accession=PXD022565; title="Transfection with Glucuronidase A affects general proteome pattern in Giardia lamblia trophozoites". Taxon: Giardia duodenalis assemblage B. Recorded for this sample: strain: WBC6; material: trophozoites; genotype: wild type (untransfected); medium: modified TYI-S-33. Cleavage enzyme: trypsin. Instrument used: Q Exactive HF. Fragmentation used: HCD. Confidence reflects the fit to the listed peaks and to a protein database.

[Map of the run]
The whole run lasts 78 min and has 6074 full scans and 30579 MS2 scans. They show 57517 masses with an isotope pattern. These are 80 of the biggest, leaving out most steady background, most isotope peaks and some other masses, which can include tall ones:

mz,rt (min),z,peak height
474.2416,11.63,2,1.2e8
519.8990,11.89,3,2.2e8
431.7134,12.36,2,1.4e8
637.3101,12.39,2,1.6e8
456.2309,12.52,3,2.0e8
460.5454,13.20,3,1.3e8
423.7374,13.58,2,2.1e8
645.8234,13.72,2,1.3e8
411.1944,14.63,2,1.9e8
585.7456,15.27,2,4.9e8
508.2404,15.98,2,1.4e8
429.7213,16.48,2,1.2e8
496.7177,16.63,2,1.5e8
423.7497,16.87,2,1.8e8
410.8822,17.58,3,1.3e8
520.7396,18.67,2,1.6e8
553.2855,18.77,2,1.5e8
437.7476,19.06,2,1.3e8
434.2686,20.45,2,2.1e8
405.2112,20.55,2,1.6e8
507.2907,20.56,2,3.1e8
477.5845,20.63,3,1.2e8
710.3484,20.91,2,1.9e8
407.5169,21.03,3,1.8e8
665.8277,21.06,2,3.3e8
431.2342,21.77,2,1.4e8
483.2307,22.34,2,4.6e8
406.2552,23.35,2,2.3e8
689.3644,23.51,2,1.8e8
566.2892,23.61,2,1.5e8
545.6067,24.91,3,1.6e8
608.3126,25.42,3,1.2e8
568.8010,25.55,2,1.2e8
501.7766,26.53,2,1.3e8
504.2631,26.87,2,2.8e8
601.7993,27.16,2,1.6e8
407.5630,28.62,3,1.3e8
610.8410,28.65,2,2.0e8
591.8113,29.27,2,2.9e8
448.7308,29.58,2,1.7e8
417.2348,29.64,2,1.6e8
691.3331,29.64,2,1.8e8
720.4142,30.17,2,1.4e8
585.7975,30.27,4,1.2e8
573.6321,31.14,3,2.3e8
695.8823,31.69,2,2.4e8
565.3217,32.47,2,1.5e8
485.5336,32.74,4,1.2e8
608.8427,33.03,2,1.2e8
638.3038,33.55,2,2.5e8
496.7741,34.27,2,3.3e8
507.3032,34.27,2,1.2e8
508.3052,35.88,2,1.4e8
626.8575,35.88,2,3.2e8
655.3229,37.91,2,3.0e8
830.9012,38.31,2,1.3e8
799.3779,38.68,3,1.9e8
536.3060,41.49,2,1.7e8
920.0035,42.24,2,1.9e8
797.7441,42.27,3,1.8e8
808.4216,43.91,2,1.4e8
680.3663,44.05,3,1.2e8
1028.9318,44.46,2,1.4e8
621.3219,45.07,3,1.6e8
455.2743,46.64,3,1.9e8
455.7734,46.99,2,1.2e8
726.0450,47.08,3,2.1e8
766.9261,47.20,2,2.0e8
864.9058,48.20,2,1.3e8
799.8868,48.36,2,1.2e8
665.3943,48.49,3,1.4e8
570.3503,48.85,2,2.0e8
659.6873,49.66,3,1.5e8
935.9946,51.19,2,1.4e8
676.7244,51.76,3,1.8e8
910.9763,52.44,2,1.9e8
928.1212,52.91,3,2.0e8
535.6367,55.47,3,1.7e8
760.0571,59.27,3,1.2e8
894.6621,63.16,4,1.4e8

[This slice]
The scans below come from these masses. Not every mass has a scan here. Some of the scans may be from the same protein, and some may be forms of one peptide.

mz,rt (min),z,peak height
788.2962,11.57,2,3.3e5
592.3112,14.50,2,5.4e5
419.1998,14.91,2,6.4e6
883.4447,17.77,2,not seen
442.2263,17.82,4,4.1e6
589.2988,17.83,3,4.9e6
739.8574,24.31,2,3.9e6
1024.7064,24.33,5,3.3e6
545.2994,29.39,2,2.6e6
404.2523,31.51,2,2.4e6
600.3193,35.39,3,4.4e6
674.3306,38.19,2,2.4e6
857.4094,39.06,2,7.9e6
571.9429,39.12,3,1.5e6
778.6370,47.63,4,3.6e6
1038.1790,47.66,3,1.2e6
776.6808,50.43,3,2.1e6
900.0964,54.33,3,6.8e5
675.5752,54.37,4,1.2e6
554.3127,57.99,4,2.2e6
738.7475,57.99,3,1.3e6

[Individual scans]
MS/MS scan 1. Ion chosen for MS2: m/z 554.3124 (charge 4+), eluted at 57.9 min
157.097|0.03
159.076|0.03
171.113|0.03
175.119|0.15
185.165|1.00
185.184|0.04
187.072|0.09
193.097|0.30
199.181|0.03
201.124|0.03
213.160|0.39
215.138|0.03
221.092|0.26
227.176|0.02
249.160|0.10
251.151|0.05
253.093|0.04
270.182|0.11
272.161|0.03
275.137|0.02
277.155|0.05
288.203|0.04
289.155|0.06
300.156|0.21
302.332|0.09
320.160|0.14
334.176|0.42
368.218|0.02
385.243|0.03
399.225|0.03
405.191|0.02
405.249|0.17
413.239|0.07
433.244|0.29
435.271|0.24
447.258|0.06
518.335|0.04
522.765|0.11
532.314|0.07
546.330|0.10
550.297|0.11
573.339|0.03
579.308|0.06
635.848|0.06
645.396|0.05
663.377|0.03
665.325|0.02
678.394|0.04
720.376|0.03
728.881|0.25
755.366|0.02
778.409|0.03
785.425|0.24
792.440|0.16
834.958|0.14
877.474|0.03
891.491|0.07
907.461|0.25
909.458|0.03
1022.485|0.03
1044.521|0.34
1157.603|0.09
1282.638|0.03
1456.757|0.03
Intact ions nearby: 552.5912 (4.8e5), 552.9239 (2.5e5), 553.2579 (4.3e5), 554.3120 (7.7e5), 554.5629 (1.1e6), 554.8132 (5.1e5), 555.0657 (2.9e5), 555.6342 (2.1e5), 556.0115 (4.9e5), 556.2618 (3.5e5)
Suggested sequence: IVGYIVLGELLHDNKDFLR, very high, 99%
From: Alpha adaptin (QR46_3163, A0A132NS38)
Identified fragments:
175.119,y1
288.203,y2
435.271,y3
550.297,y4
678.394,y5
792.440,y6
907.461,y7
1044.521,y8
522.765,y8(2+)
1157.603,y9
579.308,y9(2+)
635.848,y10(2+)
1456.757,y12
728.881,y12(2+)
785.425,y13(2+)
834.958,y14(2+)
891.491,y15(2+)
213.160,b2
270.182,b3
433.244,b4
546.330,b5
645.396,b6
720.376,y12-17(2+)
185.165,a2
405.249,a4
518.335,a5
157.097,internal VG
159.076,internal GE-28
171.113,internal LG
187.072,internal GE
193.097,internal GY-28
199.181,internal LL-28
221.092,internal GY
227.176,internal LL
249.160,internal YI-28
251.151,internal LH
253.093,internal HD
277.155,internal YI
300.156,internal LGE
320.160,internal VGY
334.176,internal GYI
399.225,internal VLGE
413.239,internal LGEL

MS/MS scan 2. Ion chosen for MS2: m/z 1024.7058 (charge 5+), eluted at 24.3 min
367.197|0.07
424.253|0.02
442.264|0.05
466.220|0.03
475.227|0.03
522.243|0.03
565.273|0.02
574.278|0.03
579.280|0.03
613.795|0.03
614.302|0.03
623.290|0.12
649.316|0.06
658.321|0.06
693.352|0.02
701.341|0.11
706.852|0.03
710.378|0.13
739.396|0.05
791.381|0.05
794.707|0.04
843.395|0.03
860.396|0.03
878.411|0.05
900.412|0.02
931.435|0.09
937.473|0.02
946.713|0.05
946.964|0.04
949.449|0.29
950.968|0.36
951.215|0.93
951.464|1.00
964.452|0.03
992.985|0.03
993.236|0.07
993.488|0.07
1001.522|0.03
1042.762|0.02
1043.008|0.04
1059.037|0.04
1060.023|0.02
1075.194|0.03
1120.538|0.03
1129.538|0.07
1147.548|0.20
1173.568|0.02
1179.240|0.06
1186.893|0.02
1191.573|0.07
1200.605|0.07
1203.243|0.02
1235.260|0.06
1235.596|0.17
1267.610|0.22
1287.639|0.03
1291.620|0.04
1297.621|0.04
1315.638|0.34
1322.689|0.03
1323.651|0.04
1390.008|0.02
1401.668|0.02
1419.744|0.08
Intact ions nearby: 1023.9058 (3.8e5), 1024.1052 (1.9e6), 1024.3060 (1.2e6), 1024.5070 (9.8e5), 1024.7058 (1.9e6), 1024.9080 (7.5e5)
Suggested sequence: not identified

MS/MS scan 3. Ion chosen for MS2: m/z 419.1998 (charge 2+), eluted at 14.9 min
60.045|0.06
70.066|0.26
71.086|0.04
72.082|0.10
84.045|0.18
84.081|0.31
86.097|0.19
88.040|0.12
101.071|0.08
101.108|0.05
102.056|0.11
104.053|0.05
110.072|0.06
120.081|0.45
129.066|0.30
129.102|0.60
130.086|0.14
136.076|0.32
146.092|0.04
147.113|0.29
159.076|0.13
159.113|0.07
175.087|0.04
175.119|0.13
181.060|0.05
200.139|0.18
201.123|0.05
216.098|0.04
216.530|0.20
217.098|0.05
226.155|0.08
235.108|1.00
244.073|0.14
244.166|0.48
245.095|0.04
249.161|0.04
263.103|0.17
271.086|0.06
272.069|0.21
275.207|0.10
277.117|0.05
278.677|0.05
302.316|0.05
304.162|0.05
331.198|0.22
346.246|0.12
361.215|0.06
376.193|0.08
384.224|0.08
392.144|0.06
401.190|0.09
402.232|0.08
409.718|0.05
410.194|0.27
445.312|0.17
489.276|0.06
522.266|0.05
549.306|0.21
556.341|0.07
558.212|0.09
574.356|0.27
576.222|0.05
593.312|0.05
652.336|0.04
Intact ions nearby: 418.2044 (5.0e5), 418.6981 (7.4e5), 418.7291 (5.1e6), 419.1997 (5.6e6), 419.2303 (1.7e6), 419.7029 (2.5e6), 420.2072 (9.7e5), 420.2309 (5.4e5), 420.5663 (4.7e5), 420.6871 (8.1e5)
Suggested sequence: QC[+57.0215]FASPK, very high, 99%
From: Alpha adaptin (QR46_3163, A0A132NS38)
Identified fragments:
147.113,y1
244.166,y2
331.198,y3
402.232,y4
549.306,y5
129.102,y1-18
130.086,y1-17
226.155,y2-18
384.224,y4-18
271.086,b2-18
272.069,b2-17
576.222,b5-18
101.071,a1
410.194,p-18(2+)
60.045,Imm-S
70.066,Imm-P
84.045,Imm-Q-17
84.081,Imm-K-17
101.108,Imm-K
120.081,Imm-F
Probably mixed in: DFEVAKK, charge 2, m/z 418.73; its peaks: b2 263.103, y2 275.207, y3 346.246, b3 392.144, y4 445.312, y5 574.356

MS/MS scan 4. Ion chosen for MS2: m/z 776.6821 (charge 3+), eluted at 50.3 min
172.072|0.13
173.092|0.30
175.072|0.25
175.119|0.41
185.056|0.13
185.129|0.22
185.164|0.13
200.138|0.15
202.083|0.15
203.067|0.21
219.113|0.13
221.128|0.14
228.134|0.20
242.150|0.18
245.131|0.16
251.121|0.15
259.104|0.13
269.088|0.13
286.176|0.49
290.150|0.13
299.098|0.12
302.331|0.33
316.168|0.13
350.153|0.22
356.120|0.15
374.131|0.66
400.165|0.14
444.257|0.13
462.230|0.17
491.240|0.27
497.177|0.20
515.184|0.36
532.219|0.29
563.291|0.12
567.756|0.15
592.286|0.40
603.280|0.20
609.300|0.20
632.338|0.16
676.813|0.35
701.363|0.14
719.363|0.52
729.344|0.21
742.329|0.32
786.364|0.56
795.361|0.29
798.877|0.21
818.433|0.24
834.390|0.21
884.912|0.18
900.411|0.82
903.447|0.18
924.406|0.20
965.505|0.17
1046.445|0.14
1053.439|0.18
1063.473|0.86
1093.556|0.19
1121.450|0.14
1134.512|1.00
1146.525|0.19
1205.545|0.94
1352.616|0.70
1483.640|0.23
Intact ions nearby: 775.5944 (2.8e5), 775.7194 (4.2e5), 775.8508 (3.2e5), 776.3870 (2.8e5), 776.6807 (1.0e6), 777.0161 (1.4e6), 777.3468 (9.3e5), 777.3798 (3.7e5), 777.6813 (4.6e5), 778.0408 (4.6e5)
Suggested sequence: DSNGWTALMFAAYNGHTGC[+57.0215]VR, very high, 99%
Identified fragments:
175.119,y1
491.240,y4
592.286,y5
729.344,y6
786.364,y7
900.411,y8
1063.473,y9
1134.512,y10
567.756,y10(2+)
1205.545,y11
603.280,y11(2+)
1352.616,y12
676.813,y12(2+)
1483.640,y13
742.329,y13(2+)
798.877,y14(2+)
834.390,y15(2+)
884.912,y16(2+)
203.067,b2
374.131,b4
1046.445,y9-17
185.056,b2-18
299.098,b3-18
356.120,b4-18
175.072,a2
172.072,internal NG
173.092,internal TA
185.129,internal AL
202.083,internal SN
219.113,internal FA
245.131,internal LM
259.104,internal SNG
286.176,internal TAL
290.150,internal FAA
316.168,internal ALM
350.153,internal MFA

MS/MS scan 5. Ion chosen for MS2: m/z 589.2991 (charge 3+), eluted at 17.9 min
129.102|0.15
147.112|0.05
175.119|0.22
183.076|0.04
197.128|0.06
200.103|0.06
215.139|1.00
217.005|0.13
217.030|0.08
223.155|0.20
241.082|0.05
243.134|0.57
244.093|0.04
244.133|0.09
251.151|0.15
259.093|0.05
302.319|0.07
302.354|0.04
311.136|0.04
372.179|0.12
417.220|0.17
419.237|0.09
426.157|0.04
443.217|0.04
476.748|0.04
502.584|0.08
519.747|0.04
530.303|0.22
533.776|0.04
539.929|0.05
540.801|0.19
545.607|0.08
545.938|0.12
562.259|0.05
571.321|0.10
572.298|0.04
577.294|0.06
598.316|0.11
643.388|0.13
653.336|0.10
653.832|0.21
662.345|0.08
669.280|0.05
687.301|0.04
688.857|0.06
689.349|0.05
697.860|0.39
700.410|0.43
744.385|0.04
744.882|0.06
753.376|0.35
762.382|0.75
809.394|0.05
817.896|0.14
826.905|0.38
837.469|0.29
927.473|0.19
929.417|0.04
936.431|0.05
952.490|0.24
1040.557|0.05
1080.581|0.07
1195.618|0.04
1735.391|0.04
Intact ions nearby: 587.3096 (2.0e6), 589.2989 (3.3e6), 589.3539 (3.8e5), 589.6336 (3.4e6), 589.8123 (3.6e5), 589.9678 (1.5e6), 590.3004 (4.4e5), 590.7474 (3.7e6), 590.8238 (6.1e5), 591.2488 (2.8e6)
Suggested sequence: LEEAQDKDHGLINQR, very high, 99%
From: Alpha adaptin (QR46_3163, A0A132NS38)
Identified fragments:
175.119,y1
417.220,y3
530.303,y4
643.388,y5
700.410,y6
837.469,y7
419.237,y7(2+)
952.490,y8
476.748,y8(2+)
1080.581,y9
540.801,y9(2+)
1195.618,y10
598.316,y10(2+)
662.345,y11(2+)
697.860,y12(2+)
762.382,y13(2+)
826.905,y14(2+)
243.134,b2
372.179,b3
443.217,b4
929.417,b8
562.259,b10(2+)
653.336,y11-18(2+)
653.832,y11-17(2+)
688.857,y12-18(2+)
689.349,y12-17(2+)
753.376,y13-18(2+)
817.896,y14-18(2+)
669.280,b6-17
215.139,a2
200.103,internal AQ
241.082,internal EE-18
244.093,internal QD
259.093,internal EE

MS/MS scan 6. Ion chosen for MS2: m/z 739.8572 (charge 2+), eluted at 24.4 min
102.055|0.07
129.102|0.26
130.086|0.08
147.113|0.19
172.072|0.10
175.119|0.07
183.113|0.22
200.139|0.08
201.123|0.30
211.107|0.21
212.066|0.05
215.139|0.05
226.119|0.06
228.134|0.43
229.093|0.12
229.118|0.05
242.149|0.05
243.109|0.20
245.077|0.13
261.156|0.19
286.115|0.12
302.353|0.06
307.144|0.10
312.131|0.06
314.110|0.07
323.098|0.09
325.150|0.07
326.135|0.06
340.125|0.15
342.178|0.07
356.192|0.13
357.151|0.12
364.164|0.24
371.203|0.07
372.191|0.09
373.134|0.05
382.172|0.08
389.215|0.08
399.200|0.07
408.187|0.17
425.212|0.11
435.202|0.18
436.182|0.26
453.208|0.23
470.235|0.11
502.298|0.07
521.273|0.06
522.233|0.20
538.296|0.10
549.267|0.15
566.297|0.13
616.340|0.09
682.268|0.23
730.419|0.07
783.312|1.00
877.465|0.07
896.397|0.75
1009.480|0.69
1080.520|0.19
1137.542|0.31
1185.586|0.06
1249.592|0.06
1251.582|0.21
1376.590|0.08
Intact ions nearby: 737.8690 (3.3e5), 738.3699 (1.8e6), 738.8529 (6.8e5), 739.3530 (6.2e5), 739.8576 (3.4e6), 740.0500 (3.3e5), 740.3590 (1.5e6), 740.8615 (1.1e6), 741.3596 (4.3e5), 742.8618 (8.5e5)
Suggested sequence: LNNGALITC[+57.0215]SAGC[+57.0215]K, very high, 99%
Identified fragments:
147.113,y1
307.144,y2
364.164,y3
435.202,y4
522.233,y5
682.268,y6
783.312,y7
896.397,y8
1009.480,y9
1080.520,y10
1137.542,y11
1251.582,y12
228.134,b2
342.178,b3
399.200,b4
470.235,b5
129.102,y1-18
130.086,y1-17
211.107,b2-17
325.150,b3-17
382.172,b4-17
453.208,b5-17
566.297,b6-17
200.139,a2
371.203,a4
172.072,internal NG
215.139,internal IT
229.093,internal NN
242.149,internal GAL
243.109,internal NGA
286.115,internal NNG
356.192,internal NGAL
357.151,internal NNGA

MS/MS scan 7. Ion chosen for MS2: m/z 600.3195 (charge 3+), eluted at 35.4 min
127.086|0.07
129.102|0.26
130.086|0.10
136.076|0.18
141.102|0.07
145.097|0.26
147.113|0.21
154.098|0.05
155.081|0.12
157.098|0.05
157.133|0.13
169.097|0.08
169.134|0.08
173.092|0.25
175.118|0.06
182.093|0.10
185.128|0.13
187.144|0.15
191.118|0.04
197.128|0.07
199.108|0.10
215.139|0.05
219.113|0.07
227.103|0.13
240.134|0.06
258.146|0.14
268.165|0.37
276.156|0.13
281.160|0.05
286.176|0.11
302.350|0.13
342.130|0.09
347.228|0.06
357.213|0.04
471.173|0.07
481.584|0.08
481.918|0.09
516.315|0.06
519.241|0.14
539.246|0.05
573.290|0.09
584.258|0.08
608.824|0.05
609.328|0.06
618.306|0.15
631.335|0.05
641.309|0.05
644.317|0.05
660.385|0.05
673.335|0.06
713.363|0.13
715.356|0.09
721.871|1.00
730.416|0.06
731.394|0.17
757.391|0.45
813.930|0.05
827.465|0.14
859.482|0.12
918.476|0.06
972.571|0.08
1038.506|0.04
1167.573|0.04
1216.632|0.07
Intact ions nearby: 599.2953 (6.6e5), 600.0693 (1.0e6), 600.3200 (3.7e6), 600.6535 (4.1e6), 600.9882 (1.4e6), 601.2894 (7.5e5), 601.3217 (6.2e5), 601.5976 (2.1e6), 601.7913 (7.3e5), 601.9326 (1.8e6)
Suggested sequence: ATIAPEDELKIVNEEK, very high, 99%
From: Alpha adaptin (QR46_3163, A0A132NS38)
Identified fragments:
147.113,y1
276.156,y2
519.241,y4
618.306,y5
731.394,y6
859.482,y7
972.571,y8
1216.632,y10
608.824,y10(2+)
721.871,y12(2+)
757.391,y13(2+)
813.930,y14(2+)
173.092,b2
286.176,b3
357.213,b4
129.102,y1-18
130.086,y1-17
258.146,y2-18
713.363,y12-17(2+)
155.081,b2-18
268.165,b3-18
145.097,a2
141.102,internal AP-28
157.133,internal IA-28
169.097,internal AP
185.128,internal IA
187.144,internal TI-28
197.128,internal TI-18
199.108,internal PE-28
215.139,internal TI
227.103,internal PE
342.130,internal PED
471.173,internal PEDE
584.258,internal PEDEL
609.328,y10(2+)+i

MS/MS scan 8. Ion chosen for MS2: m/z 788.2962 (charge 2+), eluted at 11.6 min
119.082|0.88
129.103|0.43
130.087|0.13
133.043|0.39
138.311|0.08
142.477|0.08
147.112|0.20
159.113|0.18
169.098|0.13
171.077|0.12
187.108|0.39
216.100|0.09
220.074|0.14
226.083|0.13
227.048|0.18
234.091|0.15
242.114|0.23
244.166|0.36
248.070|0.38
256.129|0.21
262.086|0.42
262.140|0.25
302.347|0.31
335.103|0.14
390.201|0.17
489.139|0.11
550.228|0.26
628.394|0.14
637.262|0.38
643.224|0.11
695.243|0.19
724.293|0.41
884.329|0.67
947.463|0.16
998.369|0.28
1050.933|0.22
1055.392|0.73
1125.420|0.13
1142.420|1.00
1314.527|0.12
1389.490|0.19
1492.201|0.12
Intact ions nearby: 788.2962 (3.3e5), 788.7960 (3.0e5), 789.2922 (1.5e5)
Suggested sequence: VSSC[+57.0215]SGNC[+57.0215]SSC[+57.0215]QDK, very high, 99%
From: Nucleotide-binding protein 1/ ATPase involved in chromosome partitioning (QR46_3810, A0A132NQD4)
Identified fragments:
147.112,y1
262.140,y2
390.201,y3
550.228,y4
637.262,y5
724.293,y6
884.329,y7
998.369,y8
1055.392,y9
1142.420,y10
1389.490,y12
695.243,y12(2+)
187.108,b2
129.103,y1-18
130.087,y1-17
643.224,y11-17(2+)
169.098,b2-18
256.129,b3-18
159.113,a2
220.074,internal SC[+57.0215]-28
248.070,internal SC[+57.0215]
335.103,internal SSC[+57.0215]
133.043,Imm-C(cam)

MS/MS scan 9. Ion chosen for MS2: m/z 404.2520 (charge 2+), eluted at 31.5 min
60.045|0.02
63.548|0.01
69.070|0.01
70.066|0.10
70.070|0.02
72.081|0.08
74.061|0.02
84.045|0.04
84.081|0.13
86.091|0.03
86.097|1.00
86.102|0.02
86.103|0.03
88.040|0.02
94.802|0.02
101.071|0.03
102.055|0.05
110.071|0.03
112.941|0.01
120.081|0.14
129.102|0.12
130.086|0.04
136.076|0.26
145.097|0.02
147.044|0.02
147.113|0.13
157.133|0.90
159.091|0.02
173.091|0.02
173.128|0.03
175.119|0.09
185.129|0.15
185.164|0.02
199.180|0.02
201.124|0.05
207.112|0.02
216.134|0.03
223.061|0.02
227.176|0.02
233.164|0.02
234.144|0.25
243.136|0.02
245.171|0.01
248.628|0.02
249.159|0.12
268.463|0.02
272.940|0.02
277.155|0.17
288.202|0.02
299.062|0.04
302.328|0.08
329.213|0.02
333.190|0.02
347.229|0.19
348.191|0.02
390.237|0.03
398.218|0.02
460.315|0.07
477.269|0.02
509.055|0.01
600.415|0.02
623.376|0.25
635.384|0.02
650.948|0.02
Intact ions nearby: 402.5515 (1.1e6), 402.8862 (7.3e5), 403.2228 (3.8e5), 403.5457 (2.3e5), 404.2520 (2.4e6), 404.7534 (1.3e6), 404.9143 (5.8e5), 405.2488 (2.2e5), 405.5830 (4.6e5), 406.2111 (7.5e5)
Suggested sequence: AIYLLSK, very high, 99%
From: Alpha adaptin (QR46_3163, A0A132NS38)
Identified fragments:
147.113,y1
234.144,y2
347.229,y3
460.315,y4
623.376,y5
185.129,b2
348.191,b3
129.102,y1-18
130.086,y1-17
216.134,y2-18
157.133,a2
173.128,internal LS-28
199.180,internal LL-28
201.124,internal LS
227.176,internal LL
249.159,internal IY-28
277.155,internal IY
390.237,internal IYL
477.269,internal YLLS
60.045,Imm-S
84.081,Imm-K-17
86.097,Imm-L/I
136.076,Imm-Y

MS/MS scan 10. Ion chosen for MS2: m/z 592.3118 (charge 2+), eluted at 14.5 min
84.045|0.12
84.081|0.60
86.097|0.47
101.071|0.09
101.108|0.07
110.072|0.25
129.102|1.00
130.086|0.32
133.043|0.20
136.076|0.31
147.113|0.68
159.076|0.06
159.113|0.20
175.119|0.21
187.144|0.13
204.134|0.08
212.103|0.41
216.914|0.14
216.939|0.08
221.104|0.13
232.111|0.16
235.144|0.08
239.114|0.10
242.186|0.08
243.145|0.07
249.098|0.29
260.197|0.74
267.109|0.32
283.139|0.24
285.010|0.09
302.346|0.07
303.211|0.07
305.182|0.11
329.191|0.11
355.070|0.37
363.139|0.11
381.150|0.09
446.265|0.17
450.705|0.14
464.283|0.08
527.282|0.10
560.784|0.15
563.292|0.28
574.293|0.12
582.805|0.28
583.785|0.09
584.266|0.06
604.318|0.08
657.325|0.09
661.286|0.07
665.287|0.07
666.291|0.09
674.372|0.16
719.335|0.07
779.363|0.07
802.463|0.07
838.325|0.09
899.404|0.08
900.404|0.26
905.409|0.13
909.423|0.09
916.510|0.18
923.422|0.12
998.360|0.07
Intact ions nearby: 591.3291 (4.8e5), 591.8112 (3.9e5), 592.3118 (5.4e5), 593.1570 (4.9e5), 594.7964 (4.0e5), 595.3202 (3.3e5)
Suggested sequence: EHNKIDADLK picked at isotope +1, very high, 99%
Identified fragments:
147.113,y1
260.197,y2
446.265,y4
674.372,y6
802.463,y7
916.510,y8
527.282,y9(2+)
267.109,b2
381.150,b3
923.422,b8
129.102,y1-18
130.086,y1-17
242.186,y2-18
249.098,b2-18
363.139,b3-18
604.318,b5-18
905.409,b8-18
239.114,a2
582.805,p-18(2+)
84.045,Imm-E-18
84.081,Imm-K-17
86.097,Imm-L/I
101.108,Imm-K
110.072,Imm-H

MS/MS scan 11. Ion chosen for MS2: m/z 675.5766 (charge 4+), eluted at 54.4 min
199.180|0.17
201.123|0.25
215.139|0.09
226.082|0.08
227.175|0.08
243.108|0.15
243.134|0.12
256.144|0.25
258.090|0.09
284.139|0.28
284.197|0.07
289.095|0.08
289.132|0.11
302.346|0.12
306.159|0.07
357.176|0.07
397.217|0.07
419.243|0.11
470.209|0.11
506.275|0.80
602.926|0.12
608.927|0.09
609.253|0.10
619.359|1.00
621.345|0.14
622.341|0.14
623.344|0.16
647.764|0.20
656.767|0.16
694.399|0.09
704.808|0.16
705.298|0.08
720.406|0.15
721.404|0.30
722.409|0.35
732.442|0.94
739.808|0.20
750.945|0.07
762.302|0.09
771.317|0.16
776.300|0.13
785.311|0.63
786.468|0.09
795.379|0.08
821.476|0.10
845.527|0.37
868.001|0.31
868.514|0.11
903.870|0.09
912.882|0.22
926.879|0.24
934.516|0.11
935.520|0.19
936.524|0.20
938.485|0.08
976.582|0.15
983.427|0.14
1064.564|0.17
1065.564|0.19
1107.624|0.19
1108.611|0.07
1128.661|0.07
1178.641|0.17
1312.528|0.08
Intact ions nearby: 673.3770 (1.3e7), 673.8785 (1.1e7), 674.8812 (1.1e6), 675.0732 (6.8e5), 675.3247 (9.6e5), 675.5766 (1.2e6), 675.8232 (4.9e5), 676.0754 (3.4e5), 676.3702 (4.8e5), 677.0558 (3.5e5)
Suggested sequence: EVSVDHQYHGC[+57.0215]PC[+57.0215]PWLIISLMR picked at isotope +2, high, 90%
From: Alpha adaptin (QR46_3163, A0A132NS38)
Identified fragments:
306.159,y2
419.243,y3
506.275,y4
619.359,y5
732.442,y6
845.527,y7
1128.661,y9
1312.528,b11
656.767,b11(2+)
705.298,b12(2+)
785.311,b13(2+)
926.879,b15(2+)
983.427,b16(2+)
289.132,y2-17
647.764,b11-18(2+)
776.300,b13-18(2+)
201.123,a2
199.180,internal LI-28
227.175,internal LI
256.144,internal PW-28
258.090,internal C[+57.0215]P
284.139,internal PW

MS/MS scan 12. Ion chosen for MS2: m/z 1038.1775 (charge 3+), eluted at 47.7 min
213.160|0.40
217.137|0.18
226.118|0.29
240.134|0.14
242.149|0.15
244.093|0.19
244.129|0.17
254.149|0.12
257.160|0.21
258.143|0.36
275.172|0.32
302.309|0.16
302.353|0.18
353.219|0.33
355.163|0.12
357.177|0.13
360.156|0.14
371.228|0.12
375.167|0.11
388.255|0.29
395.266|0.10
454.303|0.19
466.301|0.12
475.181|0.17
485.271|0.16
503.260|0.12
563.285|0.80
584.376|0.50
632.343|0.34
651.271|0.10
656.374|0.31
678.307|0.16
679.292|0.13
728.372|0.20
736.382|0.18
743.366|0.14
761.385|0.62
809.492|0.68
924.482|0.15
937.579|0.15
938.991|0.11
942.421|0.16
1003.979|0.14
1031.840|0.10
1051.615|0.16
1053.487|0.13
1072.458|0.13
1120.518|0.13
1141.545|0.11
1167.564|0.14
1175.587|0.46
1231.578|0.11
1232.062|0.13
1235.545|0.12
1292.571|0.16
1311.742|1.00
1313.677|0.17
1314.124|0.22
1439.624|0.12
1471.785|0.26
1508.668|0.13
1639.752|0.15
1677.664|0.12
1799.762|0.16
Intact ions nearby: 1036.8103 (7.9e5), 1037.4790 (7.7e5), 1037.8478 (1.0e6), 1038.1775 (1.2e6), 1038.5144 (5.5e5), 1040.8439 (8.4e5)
Suggested sequence: KDQLFEPFDDGFSLC[+57.0215]PYNKPQPVIQK picked at isotope +2, very high, 99%
Identified fragments:
275.172,y2
388.255,y3
584.376,y5
809.492,y7
937.579,y8
1051.615,y9
1311.742,y11
656.374,y11(2+)
1471.785,y12
736.382,y12(2+)
1175.587,y20(2+)
244.129,b2
485.271,b4
632.343,b5
761.385,b6
503.260,b8(2+)
1120.518,b9
1235.545,b10
1292.571,b11
1439.624,b12
1639.752,b14
1799.762,b15
257.160,y2-18
258.143,y2-17
371.228,y3-17
1231.578,y21-17(2+)
226.118,b2-18
355.163,b3-17
743.366,b6-18
1508.668,b13-18
1031.840,p-17(3+)
213.160,internal VI
242.149,internal QL
244.093,internal DQ
357.177,internal DQL
360.156,internal PFD
375.167,internal PYN
475.181,internal PFDD
728.372,internal PYNKPQ

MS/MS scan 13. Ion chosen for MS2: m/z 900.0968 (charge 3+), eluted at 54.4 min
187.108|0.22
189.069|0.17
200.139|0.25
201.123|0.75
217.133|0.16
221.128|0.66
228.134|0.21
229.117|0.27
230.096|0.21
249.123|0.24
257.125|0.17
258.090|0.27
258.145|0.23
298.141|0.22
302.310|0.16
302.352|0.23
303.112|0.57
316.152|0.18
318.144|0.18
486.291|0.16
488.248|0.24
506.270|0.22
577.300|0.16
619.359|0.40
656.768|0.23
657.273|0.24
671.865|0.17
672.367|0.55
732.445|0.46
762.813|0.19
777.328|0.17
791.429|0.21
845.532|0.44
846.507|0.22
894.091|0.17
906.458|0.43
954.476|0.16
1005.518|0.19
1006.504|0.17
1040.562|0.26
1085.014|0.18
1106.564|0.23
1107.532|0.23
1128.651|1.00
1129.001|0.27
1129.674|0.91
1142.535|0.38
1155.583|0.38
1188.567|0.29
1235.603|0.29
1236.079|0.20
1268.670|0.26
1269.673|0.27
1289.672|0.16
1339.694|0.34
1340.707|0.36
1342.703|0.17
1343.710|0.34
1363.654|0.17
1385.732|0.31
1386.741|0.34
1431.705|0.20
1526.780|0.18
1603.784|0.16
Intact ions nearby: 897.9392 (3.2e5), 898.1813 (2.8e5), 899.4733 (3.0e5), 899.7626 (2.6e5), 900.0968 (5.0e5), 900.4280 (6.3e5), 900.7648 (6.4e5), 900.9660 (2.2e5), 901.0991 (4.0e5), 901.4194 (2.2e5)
Suggested sequence: EVSVDHQYHGC[+57.0215]PC[+57.0215]PWLIISLMR picked at isotope +1, high, 90%
From: Alpha adaptin (QR46_3163, A0A132NS38)
Identified fragments:
506.270,y4
619.359,y5
732.445,y6
845.532,y7
1128.651,y9
1385.732,y11
229.117,b2
316.152,b3
656.768,b11(2+)
298.141,b3-18
201.123,a2
894.091,p-17(3+)
657.273,b11(2+)+i
1386.741,y11+i

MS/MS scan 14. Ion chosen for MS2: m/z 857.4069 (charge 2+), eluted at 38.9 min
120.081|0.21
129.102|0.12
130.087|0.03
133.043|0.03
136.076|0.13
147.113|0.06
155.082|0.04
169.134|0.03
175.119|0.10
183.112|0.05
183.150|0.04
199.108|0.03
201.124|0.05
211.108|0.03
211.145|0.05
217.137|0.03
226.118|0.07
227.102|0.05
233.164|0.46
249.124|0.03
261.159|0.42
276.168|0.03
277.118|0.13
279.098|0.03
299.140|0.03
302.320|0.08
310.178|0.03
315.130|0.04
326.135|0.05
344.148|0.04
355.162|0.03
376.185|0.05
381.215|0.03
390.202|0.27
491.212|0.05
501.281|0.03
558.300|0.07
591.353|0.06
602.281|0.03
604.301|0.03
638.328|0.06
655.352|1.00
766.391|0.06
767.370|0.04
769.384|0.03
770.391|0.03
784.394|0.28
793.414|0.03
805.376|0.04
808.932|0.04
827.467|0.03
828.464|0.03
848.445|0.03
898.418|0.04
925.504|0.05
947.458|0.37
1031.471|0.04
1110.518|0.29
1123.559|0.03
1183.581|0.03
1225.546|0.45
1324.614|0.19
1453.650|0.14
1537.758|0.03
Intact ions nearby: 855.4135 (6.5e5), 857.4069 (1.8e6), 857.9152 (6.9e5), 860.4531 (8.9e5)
Suggested sequence: LFEVDYYEPGPQTR, very high, 99%
Identified fragments:
175.119,y1
276.168,y2
501.281,y4
558.300,y5
655.352,y6
784.394,y7
947.458,y8
1110.518,y9
1225.546,y10
1324.614,y11
1453.650,y12
261.159,b2
390.202,b3
604.301,b5
638.328,y6-17
766.391,y7-18
233.164,a2
155.082,internal PG
199.108,internal EP-28
226.118,internal PQ
227.102,internal EP
249.124,internal FE-28
277.118,internal FE
279.098,internal DY
326.135,internal EVD-18
344.148,internal EVD
376.185,internal FEV
491.212,internal FEVD
120.081,Imm-F
136.076,Imm-Y

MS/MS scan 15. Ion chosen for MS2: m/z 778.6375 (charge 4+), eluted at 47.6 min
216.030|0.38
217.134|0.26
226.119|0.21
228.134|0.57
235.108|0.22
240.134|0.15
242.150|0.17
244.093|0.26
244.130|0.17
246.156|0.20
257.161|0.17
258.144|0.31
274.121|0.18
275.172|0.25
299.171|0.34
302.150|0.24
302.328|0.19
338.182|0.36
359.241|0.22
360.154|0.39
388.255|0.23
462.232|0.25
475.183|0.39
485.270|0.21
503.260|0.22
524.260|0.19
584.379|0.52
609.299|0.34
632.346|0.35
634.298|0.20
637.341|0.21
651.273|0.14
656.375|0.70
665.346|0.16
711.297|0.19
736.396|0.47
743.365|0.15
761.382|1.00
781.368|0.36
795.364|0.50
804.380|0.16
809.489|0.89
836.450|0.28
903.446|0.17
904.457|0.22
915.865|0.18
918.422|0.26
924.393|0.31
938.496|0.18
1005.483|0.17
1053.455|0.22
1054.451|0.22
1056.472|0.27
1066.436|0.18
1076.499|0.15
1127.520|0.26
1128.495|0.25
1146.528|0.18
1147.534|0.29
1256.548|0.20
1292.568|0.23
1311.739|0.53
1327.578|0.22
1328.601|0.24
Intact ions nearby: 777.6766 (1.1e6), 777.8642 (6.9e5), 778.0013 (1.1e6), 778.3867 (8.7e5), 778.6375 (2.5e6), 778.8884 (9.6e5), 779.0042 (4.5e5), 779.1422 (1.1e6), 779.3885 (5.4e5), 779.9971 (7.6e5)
Suggested sequence: KDQLFEPFDDGFSLC[+57.0215]PYNKPQPVIQK picked at isotope +1, very high, 99%
Identified fragments:
275.172,y2
388.255,y3
584.379,y5
809.489,y7
1311.739,y11
656.375,y11(2+)
736.396,y12(2+)
836.450,y14(2+)
938.496,y16(2+)
244.130,b2
485.270,b4
632.346,b5
761.382,b6
503.260,b8(2+)
1292.568,b11
257.161,y2-18
258.144,y2-17
226.119,b2-18
743.365,b6-18
360.154,internal PFD
475.183,internal PFDD

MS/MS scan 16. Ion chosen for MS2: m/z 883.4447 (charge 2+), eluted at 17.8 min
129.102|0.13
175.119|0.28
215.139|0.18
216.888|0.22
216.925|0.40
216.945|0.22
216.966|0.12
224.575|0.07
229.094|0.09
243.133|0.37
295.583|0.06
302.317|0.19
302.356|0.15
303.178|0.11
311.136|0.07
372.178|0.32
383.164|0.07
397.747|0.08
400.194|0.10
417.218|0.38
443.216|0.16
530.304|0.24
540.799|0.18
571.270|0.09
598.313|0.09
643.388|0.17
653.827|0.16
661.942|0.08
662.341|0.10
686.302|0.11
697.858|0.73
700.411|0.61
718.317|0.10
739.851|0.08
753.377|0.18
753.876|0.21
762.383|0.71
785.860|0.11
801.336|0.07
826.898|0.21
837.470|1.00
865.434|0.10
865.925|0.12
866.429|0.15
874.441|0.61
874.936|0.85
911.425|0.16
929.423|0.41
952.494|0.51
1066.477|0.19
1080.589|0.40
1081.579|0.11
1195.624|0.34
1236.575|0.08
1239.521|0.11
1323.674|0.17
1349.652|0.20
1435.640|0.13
The same neutral mass as scan 5, in a different charge state and at about the same time. Recurring here: scan 5's y9, y9(2+), y10, y10(2+), y11(2+), y12(2+), y13(2+) and y14(2+).
Suggested sequence: LEEAQDKDHGLINQR, very high, 99%
From: Alpha adaptin (QR46_3163, A0A132NS38)
Identified fragments:
175.119,y1
303.178,y2
417.218,y3
530.304,y4
643.388,y5
700.411,y6
837.470,y7
952.494,y8
1080.589,y9
540.799,y9(2+)
1195.624,y10
598.313,y10(2+)
1323.674,y11
662.341,y11(2+)
697.858,y12(2+)
762.383,y13(2+)
826.898,y14(2+)
243.133,b2
372.178,b3
443.216,b4
571.270,b5
686.302,b6
929.423,b8
1066.477,b9
1236.575,b11
1349.652,b12
400.194,y3-17
653.827,y11-17(2+)
753.377,y13-18(2+)
753.876,y13-17(2+)
911.425,b8-18
215.139,a2
874.441,p-18(2+)
874.936,p-17(2+)

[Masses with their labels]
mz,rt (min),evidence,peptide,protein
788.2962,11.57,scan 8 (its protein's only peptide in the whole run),VSSC[+57.0215]SGNC[+57.0215]SSC[+57.0215]QDK,Nucleotide-binding protein 1/ ATPase involved in chromosome partitioning (A0A132NQD4) (rests on one peptide)
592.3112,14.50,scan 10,EHNKIDADLK picked at isotope +1,-
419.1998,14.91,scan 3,QC[+57.0215]FASPK,Alpha adaptin (A0A132NS38)
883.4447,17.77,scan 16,LEEAQDKDHGLINQR,Alpha adaptin (A0A132NS38)
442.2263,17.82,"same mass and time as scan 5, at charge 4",LEEAQDKDHGLINQR,Alpha adaptin (A0A132NS38)
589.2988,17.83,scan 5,LEEAQDKDHGLINQR,Alpha adaptin (A0A132NS38)
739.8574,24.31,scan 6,LNNGALITC[+57.0215]SAGC[+57.0215]K,-
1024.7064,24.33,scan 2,unknown,-
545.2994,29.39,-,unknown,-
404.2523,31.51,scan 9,AIYLLSK,Alpha adaptin (A0A132NS38)
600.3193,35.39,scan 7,ATIAPEDELKIVNEEK,Alpha adaptin (A0A132NS38)
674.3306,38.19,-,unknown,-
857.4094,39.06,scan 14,LFEVDYYEPGPQTR,-
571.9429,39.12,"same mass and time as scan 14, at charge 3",LFEVDYYEPGPQTR,-
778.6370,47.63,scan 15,KDQLFEPFDDGFSLC[+57.0215]PYNKPQPVIQK picked at isotope +1,-
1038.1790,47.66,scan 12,KDQLFEPFDDGFSLC[+57.0215]PYNKPQPVIQK picked at isotope +2,-
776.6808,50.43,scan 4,DSNGWTALMFAAYNGHTGC[+57.0215]VR,-
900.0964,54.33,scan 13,EVSVDHQYHGC[+57.0215]PC[+57.0215]PWLIISLMR picked at isotope +1,Alpha adaptin (A0A132NS38)
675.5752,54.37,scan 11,EVSVDHQYHGC[+57.0215]PC[+57.0215]PWLIISLMR picked at isotope +2,Alpha adaptin (A0A132NS38)
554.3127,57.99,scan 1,IVGYIVLGELLHDNKDFLR,Alpha adaptin (A0A132NS38)
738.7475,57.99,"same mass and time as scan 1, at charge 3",IVGYIVLGELLHDNKDFLR,Alpha adaptin (A0A132NS38)

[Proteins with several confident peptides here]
- Scans 1, 3, 5, 7, 9, 11, 13 and 16: 6 peptides of Alpha adaptin (QR46_3163, A0A132NS38). These scans cover residues 16-31, 36-42, 85-103, 224-230, 236-257 and 266-280 of its 784 residues.